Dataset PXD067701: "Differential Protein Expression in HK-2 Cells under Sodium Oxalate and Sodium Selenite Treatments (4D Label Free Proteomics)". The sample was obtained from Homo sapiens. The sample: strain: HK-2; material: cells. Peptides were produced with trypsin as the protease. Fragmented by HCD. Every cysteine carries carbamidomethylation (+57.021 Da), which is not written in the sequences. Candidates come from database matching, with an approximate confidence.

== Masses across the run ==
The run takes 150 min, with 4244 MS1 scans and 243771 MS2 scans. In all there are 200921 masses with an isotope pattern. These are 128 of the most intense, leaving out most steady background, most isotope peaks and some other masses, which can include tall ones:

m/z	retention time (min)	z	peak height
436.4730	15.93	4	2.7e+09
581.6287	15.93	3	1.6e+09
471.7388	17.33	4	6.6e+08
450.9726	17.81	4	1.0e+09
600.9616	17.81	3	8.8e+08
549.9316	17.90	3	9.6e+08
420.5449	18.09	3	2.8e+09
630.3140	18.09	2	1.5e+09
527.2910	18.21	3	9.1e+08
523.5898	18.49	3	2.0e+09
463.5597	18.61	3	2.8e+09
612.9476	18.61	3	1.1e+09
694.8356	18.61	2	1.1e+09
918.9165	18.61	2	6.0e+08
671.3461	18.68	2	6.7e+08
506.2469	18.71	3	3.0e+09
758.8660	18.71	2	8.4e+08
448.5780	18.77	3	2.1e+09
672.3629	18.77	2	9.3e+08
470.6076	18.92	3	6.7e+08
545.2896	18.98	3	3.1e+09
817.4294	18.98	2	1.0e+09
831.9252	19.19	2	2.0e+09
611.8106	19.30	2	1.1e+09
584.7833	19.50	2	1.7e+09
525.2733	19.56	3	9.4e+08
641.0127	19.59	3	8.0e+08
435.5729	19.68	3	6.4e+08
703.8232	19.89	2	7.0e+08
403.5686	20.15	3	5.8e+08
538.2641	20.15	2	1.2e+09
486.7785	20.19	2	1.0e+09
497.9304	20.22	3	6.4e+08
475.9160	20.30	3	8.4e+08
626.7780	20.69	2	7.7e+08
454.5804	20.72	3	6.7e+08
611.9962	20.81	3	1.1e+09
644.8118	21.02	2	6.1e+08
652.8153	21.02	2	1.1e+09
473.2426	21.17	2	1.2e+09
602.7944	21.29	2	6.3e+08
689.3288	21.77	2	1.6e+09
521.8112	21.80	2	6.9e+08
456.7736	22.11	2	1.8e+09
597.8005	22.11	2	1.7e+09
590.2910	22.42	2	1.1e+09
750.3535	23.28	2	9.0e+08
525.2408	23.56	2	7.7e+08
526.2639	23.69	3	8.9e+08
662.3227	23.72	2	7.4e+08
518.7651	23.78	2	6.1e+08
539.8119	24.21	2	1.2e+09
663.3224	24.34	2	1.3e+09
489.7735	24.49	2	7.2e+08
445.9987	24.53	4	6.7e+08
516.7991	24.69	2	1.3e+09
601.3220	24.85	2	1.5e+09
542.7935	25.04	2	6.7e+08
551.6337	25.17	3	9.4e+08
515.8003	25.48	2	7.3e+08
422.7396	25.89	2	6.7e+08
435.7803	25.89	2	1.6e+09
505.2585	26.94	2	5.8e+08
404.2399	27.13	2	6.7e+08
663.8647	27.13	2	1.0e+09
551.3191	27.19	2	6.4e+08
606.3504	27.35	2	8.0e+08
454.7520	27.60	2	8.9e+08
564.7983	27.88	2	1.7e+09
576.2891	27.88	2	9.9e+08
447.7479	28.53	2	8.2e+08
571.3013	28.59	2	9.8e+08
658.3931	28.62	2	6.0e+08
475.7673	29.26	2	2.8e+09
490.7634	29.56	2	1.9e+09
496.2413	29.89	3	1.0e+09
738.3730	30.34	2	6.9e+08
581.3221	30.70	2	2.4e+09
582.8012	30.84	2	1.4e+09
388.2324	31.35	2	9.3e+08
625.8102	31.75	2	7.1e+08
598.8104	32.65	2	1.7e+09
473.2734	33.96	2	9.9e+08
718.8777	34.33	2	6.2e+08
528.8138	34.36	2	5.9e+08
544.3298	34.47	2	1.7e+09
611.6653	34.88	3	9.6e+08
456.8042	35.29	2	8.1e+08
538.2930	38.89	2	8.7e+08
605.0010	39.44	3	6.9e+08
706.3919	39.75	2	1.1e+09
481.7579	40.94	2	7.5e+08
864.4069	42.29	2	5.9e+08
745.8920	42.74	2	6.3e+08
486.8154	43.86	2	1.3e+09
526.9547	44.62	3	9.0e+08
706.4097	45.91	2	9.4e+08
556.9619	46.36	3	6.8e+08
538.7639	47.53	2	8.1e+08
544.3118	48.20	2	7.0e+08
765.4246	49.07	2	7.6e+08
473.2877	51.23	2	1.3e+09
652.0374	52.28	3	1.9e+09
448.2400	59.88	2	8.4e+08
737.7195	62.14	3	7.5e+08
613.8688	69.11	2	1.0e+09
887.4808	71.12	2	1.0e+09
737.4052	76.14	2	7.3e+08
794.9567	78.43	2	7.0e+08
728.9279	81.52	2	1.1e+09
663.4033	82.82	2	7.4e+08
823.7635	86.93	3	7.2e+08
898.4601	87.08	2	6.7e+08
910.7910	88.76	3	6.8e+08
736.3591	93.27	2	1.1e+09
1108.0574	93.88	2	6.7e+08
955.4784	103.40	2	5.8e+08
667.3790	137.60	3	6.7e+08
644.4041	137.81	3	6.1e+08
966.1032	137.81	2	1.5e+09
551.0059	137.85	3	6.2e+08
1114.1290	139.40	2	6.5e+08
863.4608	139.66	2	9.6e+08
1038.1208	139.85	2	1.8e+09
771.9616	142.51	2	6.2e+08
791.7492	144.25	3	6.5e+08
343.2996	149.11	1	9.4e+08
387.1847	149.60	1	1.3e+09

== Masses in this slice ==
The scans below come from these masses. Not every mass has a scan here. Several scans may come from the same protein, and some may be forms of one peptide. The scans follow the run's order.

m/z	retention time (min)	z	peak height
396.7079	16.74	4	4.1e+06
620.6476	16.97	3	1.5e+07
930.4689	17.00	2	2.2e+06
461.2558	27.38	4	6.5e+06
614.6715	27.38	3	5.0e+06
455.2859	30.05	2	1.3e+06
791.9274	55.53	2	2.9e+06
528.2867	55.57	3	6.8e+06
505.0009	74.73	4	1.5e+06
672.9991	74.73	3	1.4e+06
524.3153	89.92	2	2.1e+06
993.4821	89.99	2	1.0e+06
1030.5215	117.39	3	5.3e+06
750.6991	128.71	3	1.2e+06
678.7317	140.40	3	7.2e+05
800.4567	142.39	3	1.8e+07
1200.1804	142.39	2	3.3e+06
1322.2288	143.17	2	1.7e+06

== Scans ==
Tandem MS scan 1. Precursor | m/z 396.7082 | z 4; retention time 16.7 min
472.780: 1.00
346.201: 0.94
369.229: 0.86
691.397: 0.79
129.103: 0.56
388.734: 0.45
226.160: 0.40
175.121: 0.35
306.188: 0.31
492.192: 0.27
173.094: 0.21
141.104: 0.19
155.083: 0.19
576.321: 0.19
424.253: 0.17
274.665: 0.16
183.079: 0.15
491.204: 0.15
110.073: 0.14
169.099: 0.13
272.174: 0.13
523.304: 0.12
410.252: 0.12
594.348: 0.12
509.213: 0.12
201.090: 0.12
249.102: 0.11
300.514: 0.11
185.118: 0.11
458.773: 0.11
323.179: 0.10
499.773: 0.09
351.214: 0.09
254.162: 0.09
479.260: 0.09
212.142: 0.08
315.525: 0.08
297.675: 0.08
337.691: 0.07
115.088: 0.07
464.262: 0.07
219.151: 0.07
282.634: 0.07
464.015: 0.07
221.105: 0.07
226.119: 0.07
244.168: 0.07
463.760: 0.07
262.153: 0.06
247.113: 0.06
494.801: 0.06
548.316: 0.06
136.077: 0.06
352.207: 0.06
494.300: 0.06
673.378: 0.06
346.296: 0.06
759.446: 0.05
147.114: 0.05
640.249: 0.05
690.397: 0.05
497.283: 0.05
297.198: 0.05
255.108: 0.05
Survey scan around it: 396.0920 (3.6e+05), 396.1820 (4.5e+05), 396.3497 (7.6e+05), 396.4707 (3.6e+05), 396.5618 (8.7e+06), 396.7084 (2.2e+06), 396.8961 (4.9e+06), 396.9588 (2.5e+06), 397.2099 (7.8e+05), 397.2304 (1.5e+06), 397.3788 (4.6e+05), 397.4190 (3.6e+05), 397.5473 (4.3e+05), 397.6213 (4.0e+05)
Explained peaks: y_1 = 175.121; y_2 = 272.174; y_5 = 523.304; y_5 2+ = 262.153; y_7 2+ = 388.734; y_8 2+ = 424.253; y_9 2+ = 472.780; y_9 3+ = 315.525; b_4 = 509.213; b_4 2+ = 255.108; b_5 = 640.249; y_2-H2O = 254.162; y_9-NH3 2+ = 464.262; b_2-NH3 = 249.102; b_4-H2O = 491.204; b_4-NH3 = 492.192; internal PRP = 351.214; imm. H = 110.073
Match: QHQDMPAPRPPGPR (strong, 90%); alternatively QHQDMPAPRPGPPR (very weak, 5%)
The peaks leave doubt about the order of one residue pair.
Source protein: Protein sel-1 homolog 1 (SEL1L, Q9UBV2)

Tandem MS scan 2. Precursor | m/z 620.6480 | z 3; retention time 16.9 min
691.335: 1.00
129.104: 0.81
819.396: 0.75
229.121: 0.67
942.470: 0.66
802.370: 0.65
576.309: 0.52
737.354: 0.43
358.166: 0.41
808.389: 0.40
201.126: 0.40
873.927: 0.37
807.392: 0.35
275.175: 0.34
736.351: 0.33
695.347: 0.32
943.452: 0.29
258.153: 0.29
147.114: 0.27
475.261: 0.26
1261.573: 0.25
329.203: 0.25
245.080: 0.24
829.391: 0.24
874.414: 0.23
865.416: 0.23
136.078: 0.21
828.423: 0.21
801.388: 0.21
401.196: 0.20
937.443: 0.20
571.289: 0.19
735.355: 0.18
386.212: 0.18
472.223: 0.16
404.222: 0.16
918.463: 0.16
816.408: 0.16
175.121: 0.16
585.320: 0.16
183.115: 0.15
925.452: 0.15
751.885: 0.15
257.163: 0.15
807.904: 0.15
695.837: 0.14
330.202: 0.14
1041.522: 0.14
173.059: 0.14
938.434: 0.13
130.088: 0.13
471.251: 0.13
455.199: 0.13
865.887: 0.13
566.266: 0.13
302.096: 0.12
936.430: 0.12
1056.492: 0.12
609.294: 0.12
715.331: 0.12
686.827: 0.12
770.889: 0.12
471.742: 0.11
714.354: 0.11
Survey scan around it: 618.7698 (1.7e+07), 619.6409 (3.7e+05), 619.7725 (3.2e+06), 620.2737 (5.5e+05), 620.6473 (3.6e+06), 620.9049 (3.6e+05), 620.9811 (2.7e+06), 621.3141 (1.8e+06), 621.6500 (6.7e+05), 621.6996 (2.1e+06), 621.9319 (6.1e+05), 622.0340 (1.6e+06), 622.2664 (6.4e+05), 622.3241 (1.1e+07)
Explained peaks: y_1 = 147.114; y_2 = 275.175; y_3 = 404.222; y_4 = 475.261; y_5 = 576.309; y_6 = 691.335; y_7 = 819.396; y_8 = 918.463; y_11 = 1261.573; y_12 2+ = 695.347; y_13 2+ = 751.885; y_14 2+ = 816.408; y_15 2+ = 873.927; b_2 = 229.121; b_3 = 358.166; b_4 = 471.251; b_7 = 828.423; b_8 = 942.470; b_8 2+ = 471.742; b_9 = 1041.522; y_1-H2O = 129.104; y_1-NH3 = 130.088; y_2-H2O = 257.163; y_2-NH3 = 258.153; y_3-H2O = 386.212; y_7-H2O = 801.388; y_7-NH3 = 802.370; y_7-H2O 2+ = 401.196; y_12-NH3 2+ = 686.827; y_14-H2O 2+ = 807.392; y_14-NH3 2+ = 807.904; y_15-NH3 2+ = 865.416; a_2 = 201.126; internal DE = 245.080; internal KNDN = 472.223
Match: IDEIKNDNVQDTAEQK (very strong, 99%)
Source protein: Tumor necrosis factor receptor superfamily member 6 (FAS, P25445)

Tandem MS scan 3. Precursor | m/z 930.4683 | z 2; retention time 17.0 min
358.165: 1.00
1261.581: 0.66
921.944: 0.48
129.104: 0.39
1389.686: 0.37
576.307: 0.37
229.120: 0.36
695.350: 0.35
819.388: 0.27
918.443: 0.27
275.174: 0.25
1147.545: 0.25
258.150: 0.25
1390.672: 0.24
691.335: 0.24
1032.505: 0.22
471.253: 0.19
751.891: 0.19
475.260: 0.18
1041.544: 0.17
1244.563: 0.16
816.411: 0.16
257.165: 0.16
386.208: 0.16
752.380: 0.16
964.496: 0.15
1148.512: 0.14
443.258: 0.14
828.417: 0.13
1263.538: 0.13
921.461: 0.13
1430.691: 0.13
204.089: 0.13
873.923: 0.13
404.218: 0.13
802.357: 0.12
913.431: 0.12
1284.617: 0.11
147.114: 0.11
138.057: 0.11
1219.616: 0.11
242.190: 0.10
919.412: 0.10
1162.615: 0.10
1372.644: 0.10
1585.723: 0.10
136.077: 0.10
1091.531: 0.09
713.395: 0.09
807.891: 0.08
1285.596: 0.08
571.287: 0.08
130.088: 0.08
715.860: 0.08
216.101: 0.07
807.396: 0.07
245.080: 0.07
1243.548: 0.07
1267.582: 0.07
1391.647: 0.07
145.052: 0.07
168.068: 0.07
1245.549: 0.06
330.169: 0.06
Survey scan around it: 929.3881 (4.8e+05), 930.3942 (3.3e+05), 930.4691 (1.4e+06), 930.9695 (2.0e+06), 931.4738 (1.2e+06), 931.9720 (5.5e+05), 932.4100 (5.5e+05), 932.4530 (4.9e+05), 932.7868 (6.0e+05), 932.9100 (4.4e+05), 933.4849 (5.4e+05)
Same neutral mass as scan 2, at another charge and at about the same time. Recurring here: that scan's y_6, y_7, y_8, y_11, y_12 2+, y_13 2+, y_14 2+ and y_15 2+.
Explained peaks: y_1 = 147.114; y_2 = 275.174; y_3 = 404.218; y_4 = 475.260; y_5 = 576.307; y_6 = 691.335; y_7 = 819.388; y_8 = 918.443; y_9 = 1032.505; y_10 = 1147.545; y_11 = 1261.581; y_12 = 1389.686; y_12 2+ = 695.350; y_13 2+ = 751.891; y_14 2+ = 816.411; y_15 2+ = 873.923; b_2 = 229.120; b_3 = 358.165; b_4 = 471.253; b_6 = 713.395; b_7 = 828.417; b_9 = 1041.544; b_11 = 1284.617; b_14 = 1585.723; y_1-H2O = 129.104; y_1-NH3 = 130.088; y_2-H2O = 257.165; y_2-NH3 = 258.150; y_3-H2O = 386.208; y_7-NH3 = 802.357; y_11-H2O = 1243.548; y_11-NH3 = 1244.563; y_12-NH3 = 1372.644; y_14-H2O 2+ = 807.396; y_14-NH3 2+ = 807.891; b_11-NH3 = 1267.582; a_3 = 330.169; a_4 = 443.258; prec-H2O 2+ = 921.461; prec-NH3 2+ = 921.944; internal IK = 242.190; internal DE = 245.080
Match: IDEIKNDNVQDTAEQK (very strong, 99%)
Source protein: Tumor necrosis factor receptor superfamily member 6 (FAS, P25445)

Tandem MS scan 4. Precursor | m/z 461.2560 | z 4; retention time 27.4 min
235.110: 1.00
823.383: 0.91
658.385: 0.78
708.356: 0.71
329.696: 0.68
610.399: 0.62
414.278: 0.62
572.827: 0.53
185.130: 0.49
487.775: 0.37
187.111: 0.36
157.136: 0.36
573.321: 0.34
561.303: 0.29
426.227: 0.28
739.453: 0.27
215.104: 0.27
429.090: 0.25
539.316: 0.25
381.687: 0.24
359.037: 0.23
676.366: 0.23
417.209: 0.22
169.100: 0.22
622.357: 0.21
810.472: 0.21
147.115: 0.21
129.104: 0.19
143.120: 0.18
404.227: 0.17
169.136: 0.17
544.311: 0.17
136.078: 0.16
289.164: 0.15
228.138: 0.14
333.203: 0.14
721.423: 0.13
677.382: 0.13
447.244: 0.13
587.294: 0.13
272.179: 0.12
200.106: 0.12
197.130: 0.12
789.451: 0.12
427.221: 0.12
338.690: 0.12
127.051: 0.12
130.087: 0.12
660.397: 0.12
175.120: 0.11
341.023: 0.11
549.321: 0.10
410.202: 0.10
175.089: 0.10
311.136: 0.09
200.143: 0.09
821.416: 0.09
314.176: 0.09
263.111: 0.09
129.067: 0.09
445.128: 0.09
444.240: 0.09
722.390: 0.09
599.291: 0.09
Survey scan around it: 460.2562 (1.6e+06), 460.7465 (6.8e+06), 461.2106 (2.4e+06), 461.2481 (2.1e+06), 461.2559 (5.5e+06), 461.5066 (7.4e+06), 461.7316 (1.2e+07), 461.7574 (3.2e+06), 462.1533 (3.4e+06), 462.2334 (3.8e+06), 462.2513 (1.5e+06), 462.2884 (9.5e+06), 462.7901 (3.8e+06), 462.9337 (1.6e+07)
Explained peaks: y_1 = 175.120; y_3 = 289.164; y_4 = 426.227; y_5 = 539.316; y_6 = 676.366; y_6 2+ = 338.690; y_7 = 789.451; y_9 2+ = 487.775; y_10 2+ = 544.311; y_11 2+ = 572.827; y_12 2+ = 622.357; b_6 = 599.291
Match: GDVQAQVGLGQLHLHGGR (strong, 90%)
Source protein: Protein sel-1 homolog 1 (SEL1L, Q9UBV2)

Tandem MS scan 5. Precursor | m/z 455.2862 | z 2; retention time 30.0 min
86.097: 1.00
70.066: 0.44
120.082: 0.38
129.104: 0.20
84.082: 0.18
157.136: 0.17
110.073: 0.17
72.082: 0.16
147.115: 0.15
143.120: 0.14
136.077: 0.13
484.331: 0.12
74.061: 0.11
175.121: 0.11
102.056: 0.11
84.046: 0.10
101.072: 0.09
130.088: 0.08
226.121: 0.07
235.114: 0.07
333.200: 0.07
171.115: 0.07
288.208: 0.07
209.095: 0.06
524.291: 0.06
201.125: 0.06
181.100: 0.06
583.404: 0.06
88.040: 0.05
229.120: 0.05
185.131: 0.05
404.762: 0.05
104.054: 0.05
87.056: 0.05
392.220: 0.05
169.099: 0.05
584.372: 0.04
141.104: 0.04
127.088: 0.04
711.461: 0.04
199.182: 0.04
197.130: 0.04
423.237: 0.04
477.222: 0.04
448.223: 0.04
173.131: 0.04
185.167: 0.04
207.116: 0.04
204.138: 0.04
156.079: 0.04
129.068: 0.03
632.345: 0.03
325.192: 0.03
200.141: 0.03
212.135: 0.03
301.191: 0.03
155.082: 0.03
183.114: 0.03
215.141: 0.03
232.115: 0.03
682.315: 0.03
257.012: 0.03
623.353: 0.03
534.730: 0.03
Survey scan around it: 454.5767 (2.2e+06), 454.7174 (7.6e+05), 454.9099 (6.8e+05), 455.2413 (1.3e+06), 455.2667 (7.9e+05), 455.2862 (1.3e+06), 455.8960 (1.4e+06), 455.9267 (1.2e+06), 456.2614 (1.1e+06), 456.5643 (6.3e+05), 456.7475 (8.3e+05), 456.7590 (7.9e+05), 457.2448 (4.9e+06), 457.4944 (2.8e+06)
Explained peaks: y_1 = 175.121; y_2 = 288.208; y_4 = 484.331; y_5 = 583.404; y_6 = 711.461; y_7 2+ = 404.762; b_2-H2O = 181.100; a_1 = 74.061; a_2 = 171.115; internal PQV = 325.192; imm. P = 70.066; imm. V = 72.082; imm. Q-NH3 = 84.046; imm. L/I = 86.097; imm. Q = 101.072
Match: TPQVPVLR (strong, 85%); alternatively none of these (very weak, 15%)
Source protein: Gamma-tubulin complex component 2 (TUBGCP2, Q9BSJ2)

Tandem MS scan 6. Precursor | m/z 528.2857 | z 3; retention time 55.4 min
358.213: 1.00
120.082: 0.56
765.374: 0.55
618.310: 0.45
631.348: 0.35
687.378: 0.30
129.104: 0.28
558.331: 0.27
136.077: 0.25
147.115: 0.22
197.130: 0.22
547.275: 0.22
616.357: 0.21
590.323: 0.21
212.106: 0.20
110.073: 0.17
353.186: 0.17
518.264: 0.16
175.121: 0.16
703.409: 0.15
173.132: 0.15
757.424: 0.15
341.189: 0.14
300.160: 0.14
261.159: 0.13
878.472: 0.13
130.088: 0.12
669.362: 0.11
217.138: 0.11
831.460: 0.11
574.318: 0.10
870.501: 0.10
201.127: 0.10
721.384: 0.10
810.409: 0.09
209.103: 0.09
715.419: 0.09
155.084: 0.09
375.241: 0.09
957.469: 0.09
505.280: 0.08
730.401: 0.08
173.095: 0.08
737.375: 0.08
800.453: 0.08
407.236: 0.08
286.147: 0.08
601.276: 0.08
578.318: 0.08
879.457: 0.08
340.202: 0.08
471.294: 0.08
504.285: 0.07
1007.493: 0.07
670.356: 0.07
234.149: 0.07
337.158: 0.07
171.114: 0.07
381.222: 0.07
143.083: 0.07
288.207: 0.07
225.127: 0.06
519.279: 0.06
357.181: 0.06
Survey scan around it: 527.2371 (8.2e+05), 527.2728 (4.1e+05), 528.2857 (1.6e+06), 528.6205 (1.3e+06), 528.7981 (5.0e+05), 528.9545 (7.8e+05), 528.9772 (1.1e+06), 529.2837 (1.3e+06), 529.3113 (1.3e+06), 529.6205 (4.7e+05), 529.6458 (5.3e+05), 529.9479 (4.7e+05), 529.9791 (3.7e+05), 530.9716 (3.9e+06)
Explained peaks: y_1 = 147.115; y_2 = 261.159; y_3 = 358.213; y_4 = 471.294; y_5 = 558.331; y_6 = 687.378; y_7 = 800.453; y_10 2+ = 578.318; y_1-H2O = 129.104; y_1-NH3 = 130.088; y_3-H2O = 340.202; y_3-NH3 = 341.189; y_6-H2O = 669.362; y_6-NH3 = 670.356; b_5-H2O = 547.275; b_6-H2O = 618.310; b_7-H2O = 765.374; b_8-H2O = 878.472; b_8-NH3 = 879.457; b_9-H2O = 1007.493; a_2 = 173.095; internal SL-CO = 173.132; internal SL = 201.127; internal PN = 212.106; imm. H = 110.073; imm. F = 120.082
Match: EANIHAFIESLPNK (very strong, 99%)
Source protein: ATP-dependent translocase ABCB1 (ABCB1, P08183)

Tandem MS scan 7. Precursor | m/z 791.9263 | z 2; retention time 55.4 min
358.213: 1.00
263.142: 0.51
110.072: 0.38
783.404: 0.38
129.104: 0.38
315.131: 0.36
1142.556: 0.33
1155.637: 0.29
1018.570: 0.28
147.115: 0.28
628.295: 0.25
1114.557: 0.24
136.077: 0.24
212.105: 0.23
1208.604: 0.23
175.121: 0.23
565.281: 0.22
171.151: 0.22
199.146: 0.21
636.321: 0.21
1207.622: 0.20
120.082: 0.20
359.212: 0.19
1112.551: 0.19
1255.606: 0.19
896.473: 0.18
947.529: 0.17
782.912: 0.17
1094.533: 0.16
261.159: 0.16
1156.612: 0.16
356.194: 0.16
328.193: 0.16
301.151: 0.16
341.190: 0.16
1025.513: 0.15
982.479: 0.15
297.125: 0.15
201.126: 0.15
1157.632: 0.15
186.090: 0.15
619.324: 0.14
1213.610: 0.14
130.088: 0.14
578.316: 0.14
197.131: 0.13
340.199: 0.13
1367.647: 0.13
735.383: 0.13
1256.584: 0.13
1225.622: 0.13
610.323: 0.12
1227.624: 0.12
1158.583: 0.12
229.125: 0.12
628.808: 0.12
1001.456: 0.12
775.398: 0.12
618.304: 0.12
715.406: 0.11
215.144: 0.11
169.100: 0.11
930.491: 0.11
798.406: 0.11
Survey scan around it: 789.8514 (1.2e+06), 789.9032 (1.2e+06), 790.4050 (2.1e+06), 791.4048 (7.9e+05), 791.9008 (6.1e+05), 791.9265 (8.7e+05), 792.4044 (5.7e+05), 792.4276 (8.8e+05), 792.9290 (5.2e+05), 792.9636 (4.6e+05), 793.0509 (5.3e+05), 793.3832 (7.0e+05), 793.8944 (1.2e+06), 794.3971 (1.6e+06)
Same neutral mass as scan 6, at another charge and at about the same time. Recurring here: scan 6's y_1, y_2, y_3 and y_10 2+.
Explained peaks: y_1 = 147.115; y_2 = 261.159; y_3 = 358.213; y_8 = 947.529; y_9 = 1018.570; y_10 = 1155.637; y_10 2+ = 578.316; b_3 = 315.131; b_5 = 565.281; b_6 = 636.321; b_8 = 896.473; b_9 = 1025.513; b_10 = 1112.551; b_11 = 1225.622; y_1-H2O = 129.104; y_1-NH3 = 130.088; y_3-H2O = 340.199; y_3-NH3 = 341.190; y_8-NH3 = 930.491; b_3-H2O = 297.125; b_6-H2O = 618.304; b_10-H2O = 1094.533; b_11-H2O = 1207.622; b_11-NH3 = 1208.604; prec-H2O 2+ = 782.912; prec-NH3 2+ = 783.404; internal AN = 186.090; internal SL = 201.126; internal PN = 212.105; imm. H = 110.072; imm. F = 120.082
Match: EANIHAFIESLPNK (very strong, 99%)
Source protein: ATP-dependent translocase ABCB1 (ABCB1, P08183)

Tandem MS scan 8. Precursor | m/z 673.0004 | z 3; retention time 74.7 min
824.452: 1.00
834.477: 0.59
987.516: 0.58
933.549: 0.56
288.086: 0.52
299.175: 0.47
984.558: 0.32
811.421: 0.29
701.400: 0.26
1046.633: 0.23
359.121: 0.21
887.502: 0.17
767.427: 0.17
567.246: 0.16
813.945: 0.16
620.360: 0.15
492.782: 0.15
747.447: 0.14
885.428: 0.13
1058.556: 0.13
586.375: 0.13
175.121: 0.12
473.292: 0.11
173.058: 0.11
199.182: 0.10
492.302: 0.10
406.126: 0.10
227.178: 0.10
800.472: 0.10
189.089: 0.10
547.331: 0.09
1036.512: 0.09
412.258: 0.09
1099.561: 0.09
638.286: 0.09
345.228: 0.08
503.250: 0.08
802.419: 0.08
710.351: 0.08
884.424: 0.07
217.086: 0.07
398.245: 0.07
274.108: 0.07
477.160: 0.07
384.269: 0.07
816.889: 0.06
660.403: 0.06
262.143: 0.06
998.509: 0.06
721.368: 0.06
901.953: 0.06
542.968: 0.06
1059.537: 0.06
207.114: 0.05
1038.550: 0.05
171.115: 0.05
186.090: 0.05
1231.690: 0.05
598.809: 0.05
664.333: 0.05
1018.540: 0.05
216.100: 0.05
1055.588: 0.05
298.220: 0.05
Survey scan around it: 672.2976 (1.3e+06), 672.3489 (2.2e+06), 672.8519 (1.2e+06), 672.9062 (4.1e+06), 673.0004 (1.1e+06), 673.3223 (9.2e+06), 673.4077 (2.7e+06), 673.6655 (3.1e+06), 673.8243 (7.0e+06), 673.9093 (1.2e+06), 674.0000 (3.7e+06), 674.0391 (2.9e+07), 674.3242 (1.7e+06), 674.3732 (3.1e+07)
Explained peaks: y_1 = 175.121; y_8 = 1038.550; y_13 2+ = 813.945
Match: DCDPQLLHHLCWGPLR (weak, 60%); alternatively none of these (weak, 40%)
Source protein: Phosphatidylinositol 4-kinase alpha (PI4KA, P42356), if the peptide is right

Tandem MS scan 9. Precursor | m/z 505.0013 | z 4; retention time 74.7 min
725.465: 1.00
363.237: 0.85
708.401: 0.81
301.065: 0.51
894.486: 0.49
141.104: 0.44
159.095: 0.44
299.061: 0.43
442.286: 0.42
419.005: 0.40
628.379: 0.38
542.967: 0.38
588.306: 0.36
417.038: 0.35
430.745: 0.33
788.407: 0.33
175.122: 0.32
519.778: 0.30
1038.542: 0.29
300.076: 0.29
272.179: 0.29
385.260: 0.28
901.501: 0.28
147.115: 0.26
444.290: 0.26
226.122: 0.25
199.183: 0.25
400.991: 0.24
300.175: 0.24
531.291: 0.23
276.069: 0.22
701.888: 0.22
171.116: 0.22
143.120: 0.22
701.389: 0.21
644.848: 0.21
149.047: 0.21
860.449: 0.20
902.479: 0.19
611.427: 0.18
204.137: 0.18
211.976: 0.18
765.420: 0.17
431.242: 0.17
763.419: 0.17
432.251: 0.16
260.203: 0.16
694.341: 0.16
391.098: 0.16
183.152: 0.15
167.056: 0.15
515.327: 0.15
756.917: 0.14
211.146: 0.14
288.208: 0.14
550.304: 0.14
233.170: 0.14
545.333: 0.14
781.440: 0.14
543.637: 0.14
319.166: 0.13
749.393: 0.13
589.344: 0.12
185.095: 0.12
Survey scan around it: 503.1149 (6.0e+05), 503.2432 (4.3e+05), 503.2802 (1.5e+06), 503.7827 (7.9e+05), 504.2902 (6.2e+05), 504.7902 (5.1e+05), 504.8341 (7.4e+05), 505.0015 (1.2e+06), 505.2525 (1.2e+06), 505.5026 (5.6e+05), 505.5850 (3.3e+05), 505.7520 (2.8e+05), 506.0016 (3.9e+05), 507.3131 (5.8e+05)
Explained peaks: y_1 = 175.122; y_2 = 288.208; y_3 = 385.260; y_4 = 442.286; y_6 = 788.407; y_8 = 1038.542; y_8 2+ = 519.778; y_9 2+ = 588.306; y_10 2+ = 644.848; y_11 2+ = 701.389; y_12 2+ = 765.420; y_13 3+ = 542.967; b_2 = 276.069; b_3 = 391.098; y_12-NH3 2+ = 756.917; imm. W = 159.095; y_11 2+ M+1 = 701.888
Match: DCDPQLLHHLCWGPLR (very strong, 99%)
Source protein: Phosphatidylinositol 4-kinase alpha (PI4KA, P42356)

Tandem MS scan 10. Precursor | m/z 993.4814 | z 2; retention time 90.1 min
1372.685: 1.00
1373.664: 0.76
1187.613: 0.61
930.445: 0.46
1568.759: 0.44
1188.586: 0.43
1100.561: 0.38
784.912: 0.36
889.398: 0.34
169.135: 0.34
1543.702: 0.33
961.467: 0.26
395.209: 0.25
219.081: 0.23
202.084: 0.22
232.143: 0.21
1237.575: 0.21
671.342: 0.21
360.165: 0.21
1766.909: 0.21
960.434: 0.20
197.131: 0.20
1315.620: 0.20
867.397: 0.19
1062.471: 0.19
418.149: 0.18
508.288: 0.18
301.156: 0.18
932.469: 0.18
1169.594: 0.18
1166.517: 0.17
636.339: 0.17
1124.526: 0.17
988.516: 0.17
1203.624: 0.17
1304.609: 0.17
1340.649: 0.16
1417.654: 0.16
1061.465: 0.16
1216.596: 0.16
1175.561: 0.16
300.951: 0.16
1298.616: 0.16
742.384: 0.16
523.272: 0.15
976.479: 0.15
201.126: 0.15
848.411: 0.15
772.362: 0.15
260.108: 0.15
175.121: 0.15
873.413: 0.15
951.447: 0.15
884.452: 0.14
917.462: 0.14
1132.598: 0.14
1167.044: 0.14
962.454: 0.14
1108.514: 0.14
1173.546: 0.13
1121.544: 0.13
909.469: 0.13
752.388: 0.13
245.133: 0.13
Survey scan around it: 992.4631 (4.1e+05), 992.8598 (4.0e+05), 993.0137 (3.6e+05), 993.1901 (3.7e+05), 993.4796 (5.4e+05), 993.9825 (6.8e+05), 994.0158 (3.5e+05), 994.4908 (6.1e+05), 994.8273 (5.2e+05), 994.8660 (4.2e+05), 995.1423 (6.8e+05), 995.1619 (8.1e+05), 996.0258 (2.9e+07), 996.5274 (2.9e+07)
Explained peaks: y_1 = 175.121; y_2 = 232.143; y_3 = 395.209; y_4 = 508.288; y_5 = 671.342; y_6 = 742.384; y_7 = 873.413; y_8 = 930.445; y_10 = 1100.561; y_12 = 1315.620; y_13 = 1372.685; y_15 = 1568.759; y_15 2+ = 784.912; y_11-H2O = 1169.594; y_12-NH3 = 1298.616; a_2 = 219.081; internal GMA = 260.108
Match: DMGNPVGQSGLGMAYLYGR (very strong, 99%)
Source protein: Protein sel-1 homolog 1 (SEL1L, Q9UBV2)

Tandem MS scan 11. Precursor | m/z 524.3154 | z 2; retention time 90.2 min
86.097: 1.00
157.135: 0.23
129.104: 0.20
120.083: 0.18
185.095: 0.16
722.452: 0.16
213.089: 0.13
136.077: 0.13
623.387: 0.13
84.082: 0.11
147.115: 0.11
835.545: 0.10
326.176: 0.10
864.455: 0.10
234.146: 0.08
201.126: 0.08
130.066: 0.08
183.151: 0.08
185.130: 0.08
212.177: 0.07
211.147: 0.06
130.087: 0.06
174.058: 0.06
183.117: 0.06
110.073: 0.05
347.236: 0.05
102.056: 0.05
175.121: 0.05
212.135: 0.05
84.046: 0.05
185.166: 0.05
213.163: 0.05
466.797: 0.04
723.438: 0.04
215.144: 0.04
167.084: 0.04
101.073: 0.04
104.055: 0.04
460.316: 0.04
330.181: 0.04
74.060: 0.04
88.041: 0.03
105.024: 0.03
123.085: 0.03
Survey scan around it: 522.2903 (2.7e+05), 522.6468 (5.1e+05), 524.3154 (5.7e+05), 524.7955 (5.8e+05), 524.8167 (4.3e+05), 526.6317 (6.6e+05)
Explained peaks: y_1 = 147.115; y_2 = 234.146; y_3 = 347.236; y_4 = 460.316; y_5 = 623.387; y_6 = 722.452; y_7 = 835.545; y_8 2+ = 466.797; b_2 = 213.089; b_3 = 326.176; y_1-H2O = 129.104; y_1-NH3 = 130.087; a_1 = 88.041; a_2 = 185.095; internal PL-CO = 183.151; internal LV-CO = 185.166; internal LS = 201.126; internal PL = 211.147; internal LV = 213.163; imm. K-NH3 = 84.082; imm. L/I = 86.097; imm. Y = 136.077
Match: DPLVYLLSK (very strong, 99%)
Source protein: Gamma-tubulin complex component 2 (TUBGCP2, Q9BSJ2)

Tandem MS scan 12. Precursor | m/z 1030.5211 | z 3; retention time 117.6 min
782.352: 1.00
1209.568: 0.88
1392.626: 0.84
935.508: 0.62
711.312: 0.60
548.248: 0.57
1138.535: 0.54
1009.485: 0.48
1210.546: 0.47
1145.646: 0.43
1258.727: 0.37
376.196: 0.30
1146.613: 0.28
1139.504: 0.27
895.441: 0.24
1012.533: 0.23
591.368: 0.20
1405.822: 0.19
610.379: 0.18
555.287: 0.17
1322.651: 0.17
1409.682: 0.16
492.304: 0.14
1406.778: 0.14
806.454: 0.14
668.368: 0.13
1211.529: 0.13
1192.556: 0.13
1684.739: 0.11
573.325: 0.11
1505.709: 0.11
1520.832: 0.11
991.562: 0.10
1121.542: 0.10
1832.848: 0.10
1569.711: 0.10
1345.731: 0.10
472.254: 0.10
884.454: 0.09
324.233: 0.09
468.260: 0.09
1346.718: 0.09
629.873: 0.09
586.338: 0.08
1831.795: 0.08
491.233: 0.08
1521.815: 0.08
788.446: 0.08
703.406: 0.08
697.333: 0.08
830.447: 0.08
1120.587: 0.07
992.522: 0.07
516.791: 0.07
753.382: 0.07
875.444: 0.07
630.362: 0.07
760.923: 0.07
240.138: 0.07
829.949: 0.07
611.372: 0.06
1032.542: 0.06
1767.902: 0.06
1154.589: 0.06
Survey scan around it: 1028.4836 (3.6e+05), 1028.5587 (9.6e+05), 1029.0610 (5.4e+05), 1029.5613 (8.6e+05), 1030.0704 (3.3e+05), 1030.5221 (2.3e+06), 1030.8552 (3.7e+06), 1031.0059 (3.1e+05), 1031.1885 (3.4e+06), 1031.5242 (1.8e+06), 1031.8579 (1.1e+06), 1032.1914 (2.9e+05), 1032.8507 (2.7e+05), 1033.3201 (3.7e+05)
Explained peaks: y_3 = 376.196; y_4 = 491.233; y_5 = 548.248; y_6 = 711.312; y_7 = 782.352; y_8 = 895.441; y_9 = 1009.485; y_10 = 1138.535; y_11 = 1209.568; y_12 = 1322.651; y_13 = 1409.682; y_14 = 1569.711; y_15 = 1684.739; y_16 = 1831.795; b_5 = 492.304; b_6 = 591.368; b_8 = 806.454; b_9 = 935.508; b_9 2+ = 468.260; b_10 = 1032.542; b_10 2+ = 516.791; b_11 = 1145.646; b_11 2+ = 573.325; b_12 = 1258.727; b_12 2+ = 629.873; b_13 = 1405.822; b_13 2+ = 703.406; b_14 = 1520.832; b_14 2+ = 760.923; b_16 = 1767.902; b_16 2+ = 884.454; b_21 2+ = 1154.589; y_11-NH3 = 1192.556; b_8-H2O = 788.446; b_16-H2O 2+ = 875.444; internal PIL = 324.233
Match: AHLGIVSQEPILFDCSIAENIAYGDNSR (very strong, 99%)
Source protein: ATP-dependent translocase ABCB1 (ABCB1, P08183)

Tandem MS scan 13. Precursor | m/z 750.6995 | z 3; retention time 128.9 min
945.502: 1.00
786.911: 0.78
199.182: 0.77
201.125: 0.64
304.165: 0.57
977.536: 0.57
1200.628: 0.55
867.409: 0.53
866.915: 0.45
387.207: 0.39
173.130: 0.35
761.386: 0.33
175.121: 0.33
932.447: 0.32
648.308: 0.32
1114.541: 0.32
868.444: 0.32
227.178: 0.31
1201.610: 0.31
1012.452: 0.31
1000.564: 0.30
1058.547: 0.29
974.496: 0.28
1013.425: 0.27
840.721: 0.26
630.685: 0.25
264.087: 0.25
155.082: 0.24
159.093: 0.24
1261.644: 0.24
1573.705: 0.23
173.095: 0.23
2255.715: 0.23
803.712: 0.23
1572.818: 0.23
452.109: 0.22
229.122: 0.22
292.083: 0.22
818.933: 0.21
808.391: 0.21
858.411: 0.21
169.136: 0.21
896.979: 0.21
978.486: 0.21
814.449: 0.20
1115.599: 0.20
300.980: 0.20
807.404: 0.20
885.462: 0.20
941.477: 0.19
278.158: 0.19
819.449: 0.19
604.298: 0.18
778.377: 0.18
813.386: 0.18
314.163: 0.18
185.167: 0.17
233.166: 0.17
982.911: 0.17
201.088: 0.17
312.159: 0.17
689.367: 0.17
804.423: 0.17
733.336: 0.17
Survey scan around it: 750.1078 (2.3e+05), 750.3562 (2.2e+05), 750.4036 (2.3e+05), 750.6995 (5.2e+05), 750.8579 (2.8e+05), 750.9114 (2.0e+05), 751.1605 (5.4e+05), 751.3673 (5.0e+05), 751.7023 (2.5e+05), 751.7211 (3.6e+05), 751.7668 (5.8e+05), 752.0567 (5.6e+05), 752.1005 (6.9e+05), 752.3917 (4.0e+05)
Explained peaks: y_1 = 175.121; y_2 = 304.165; y_6 = 807.404; y_10 = 1261.644; y_13 = 1572.818; y_13 2+ = 786.911; y_14 2+ = 866.915; y_15 2+ = 932.447; y_16 2+ = 1012.452; b_2 = 227.178; b_3 = 387.207; y_13-NH3 2+ = 778.377; y_14-NH3 2+ = 858.411; a_2 = 199.182; internal PVD = 312.159; y_14 2+ M+1 = 867.409
Match: LLCMCPVDFHGIFQLDER (strong, 90%)
Source protein: Phosphatidylinositol 4-kinase alpha (PI4KA, P42356)

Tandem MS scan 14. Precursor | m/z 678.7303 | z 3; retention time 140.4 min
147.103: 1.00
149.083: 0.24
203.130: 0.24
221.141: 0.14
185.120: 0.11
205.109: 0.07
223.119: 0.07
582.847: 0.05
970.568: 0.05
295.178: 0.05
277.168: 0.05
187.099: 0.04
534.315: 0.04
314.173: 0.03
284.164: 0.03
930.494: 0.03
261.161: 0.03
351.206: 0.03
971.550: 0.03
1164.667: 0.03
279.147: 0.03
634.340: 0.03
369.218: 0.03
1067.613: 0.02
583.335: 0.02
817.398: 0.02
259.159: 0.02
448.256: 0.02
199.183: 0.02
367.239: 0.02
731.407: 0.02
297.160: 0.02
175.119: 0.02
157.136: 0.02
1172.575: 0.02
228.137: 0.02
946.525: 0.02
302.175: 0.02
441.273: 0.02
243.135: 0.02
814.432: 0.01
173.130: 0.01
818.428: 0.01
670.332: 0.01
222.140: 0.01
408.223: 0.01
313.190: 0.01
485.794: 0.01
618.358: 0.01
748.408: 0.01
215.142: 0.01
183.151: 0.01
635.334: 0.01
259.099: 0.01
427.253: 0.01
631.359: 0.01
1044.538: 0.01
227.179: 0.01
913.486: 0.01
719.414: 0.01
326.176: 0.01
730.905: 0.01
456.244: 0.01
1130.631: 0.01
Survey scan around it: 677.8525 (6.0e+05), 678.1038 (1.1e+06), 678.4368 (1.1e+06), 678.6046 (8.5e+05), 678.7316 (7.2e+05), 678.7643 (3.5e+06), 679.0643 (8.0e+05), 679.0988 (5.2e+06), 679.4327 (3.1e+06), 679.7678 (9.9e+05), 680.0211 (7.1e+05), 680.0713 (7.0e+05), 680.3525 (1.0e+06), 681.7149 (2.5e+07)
Explained peaks: y_2 = 261.161; y_9 = 970.568; y_9 2+ = 485.794; y_10 = 1067.613; y_10 2+ = 534.315; y_11 = 1164.667; y_11 2+ = 582.847; b_3 = 302.175; y_12-H2O 2+ = 631.359; b_3-H2O = 284.164
Match: STIINLLDPPPEVSALINK (strong, 90%)
Source protein: Phosphatidylinositol 4-kinase alpha (PI4KA, P42356)

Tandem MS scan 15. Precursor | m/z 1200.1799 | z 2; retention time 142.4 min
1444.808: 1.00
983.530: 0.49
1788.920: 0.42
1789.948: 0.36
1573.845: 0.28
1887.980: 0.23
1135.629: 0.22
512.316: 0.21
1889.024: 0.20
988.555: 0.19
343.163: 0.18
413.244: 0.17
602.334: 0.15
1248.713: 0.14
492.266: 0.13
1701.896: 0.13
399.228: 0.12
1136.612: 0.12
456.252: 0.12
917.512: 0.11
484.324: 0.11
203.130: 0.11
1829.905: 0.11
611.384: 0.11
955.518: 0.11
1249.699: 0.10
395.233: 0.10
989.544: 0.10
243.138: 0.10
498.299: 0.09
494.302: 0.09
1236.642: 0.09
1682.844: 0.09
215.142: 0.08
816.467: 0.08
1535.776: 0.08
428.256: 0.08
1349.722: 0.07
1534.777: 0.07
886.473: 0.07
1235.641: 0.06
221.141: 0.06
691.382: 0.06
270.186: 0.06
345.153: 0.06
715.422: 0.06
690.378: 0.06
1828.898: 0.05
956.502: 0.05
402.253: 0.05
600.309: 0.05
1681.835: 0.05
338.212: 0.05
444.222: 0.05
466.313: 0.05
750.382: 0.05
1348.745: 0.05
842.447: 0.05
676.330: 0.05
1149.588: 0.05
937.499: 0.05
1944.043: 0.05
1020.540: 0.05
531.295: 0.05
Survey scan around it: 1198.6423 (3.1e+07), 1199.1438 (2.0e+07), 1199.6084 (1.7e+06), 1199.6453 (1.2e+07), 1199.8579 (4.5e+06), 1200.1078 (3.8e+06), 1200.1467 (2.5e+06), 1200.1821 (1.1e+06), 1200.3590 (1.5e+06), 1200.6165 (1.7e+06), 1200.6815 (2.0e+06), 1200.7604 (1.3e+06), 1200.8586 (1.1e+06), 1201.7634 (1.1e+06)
Explained peaks: y_3 = 402.253; y_4 = 531.295; y_5 = 602.334; y_6 = 715.422; y_7 = 816.467; y_8 = 917.512; y_9 = 988.555; y_10 = 1135.629; y_11 = 1248.713; y_13 = 1444.808; b_2 = 243.138; b_4 = 413.244; b_5 = 512.316; b_6 = 611.384; b_9 = 955.518; y_16-NH3 2+ = 886.473; b_3-H2O = 338.212; b_4-H2O = 395.233; b_5-H2O = 494.302; b_9-H2O = 937.499; a_2 = 215.142; internal IGV = 270.186
Match: EIIGVVSQEPVLFATTIAENIR (very strong, 99%)
Source protein: ATP-dependent translocase ABCB1 (ABCB1, P08183)

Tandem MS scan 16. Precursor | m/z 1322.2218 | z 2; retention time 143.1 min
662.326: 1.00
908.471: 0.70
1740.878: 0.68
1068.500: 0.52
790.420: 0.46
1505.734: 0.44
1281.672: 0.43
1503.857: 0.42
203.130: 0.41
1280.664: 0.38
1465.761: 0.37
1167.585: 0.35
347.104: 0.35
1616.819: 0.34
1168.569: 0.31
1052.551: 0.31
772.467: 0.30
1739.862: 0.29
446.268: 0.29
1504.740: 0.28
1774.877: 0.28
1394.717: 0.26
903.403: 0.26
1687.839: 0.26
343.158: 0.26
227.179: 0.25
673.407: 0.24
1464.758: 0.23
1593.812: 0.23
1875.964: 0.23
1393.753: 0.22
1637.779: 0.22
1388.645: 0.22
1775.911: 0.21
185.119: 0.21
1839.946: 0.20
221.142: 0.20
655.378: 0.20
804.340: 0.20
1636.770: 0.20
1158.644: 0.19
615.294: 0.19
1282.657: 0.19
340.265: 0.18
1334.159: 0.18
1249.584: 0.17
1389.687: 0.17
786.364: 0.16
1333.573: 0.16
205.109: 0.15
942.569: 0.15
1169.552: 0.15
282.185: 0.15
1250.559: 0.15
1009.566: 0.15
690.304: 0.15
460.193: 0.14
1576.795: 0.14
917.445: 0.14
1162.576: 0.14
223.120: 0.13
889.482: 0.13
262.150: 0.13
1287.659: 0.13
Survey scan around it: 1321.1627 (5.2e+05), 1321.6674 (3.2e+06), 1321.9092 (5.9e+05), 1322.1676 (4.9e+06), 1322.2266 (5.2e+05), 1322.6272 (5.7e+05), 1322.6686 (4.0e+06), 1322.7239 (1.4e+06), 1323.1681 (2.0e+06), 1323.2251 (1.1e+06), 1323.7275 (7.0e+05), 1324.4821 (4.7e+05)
Explained peaks: y_4 = 446.268; y_7 = 772.467; y_9 = 942.569; y_11 = 1158.644; y_12 = 1287.659; y_15 = 1616.819; y_17 = 1774.877; y_18 = 1875.964; b_2 = 227.179; b_3 = 340.265; y_6-H2O = 655.378; b_10-H2O = 1009.566
Match: ILLLDEATSALDTESEAVVQVALDK (strong, 90%)
Source protein: ATP-dependent translocase ABCB1 (ABCB1, P08183)

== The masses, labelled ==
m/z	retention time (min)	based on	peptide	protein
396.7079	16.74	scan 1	QHQDMPAPRPPGPR	SEL1L
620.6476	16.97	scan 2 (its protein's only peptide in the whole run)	IDEIKNDNVQDTAEQK	FAS (rests on one peptide)
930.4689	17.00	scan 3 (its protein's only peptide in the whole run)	IDEIKNDNVQDTAEQK	FAS (rests on one peptide)
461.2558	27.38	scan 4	GDVQAQVGLGQLHLHGGR	SEL1L
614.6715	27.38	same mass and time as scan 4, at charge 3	GDVQAQVGLGQLHLHGGR	SEL1L
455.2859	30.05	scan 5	TPQVPVLR	TUBGCP2
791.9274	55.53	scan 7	EANIHAFIESLPNK	ABCB1
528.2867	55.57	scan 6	EANIHAFIESLPNK	ABCB1
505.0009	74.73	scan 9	DCDPQLLHHLCWGPLR	PI4KA
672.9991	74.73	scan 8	DCDPQLLHHLCWGPLR (uncertain)	PI4KA, if the peptide is right
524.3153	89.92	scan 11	DPLVYLLSK	TUBGCP2
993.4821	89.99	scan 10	DMGNPVGQSGLGMAYLYGR	SEL1L
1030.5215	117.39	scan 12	AHLGIVSQEPILFDCSIAENIAYGDNSR	ABCB1
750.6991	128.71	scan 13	LLCMCPVDFHGIFQLDER	PI4KA
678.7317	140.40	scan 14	STIINLLDPPPEVSALINK	PI4KA
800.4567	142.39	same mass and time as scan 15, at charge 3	EIIGVVSQEPVLFATTIAENIR	ABCB1
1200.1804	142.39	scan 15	EIIGVVSQEPVLFATTIAENIR	ABCB1
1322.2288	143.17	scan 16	ILLLDEATSALDTESEAVVQVALDK	ABCB1

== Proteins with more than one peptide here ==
- Scans 1, 4 and 10: 3 peptides of Protein sel-1 homolog 1 (SEL1L, Q9UBV2). These scans cover residues 371-388, 443-461 and 765-778 of its 794 residues.
- Scans 5 and 11: 2 peptides of Gamma-tubulin complex component 2 (TUBGCP2, Q9BSJ2). These scans cover residues 79-87 and 881-888 of its 902 residues.
- Scans 6, 7, 12, 15 and 16: 4 peptides of ATP-dependent translocase ABCB1 (ABCB1, P08183). These scans cover residues 468-489, 551-575, 1111-1138 and 1151-1164 of its 1280 residues.
- Scans 9, 13 and 14: 3 peptides of Phosphatidylinositol 4-kinase alpha (PI4KA, P42356). These scans cover residues 56-73, 866-884 and 1205-1220 of its 2102 residues. Scan 8 may belong here too.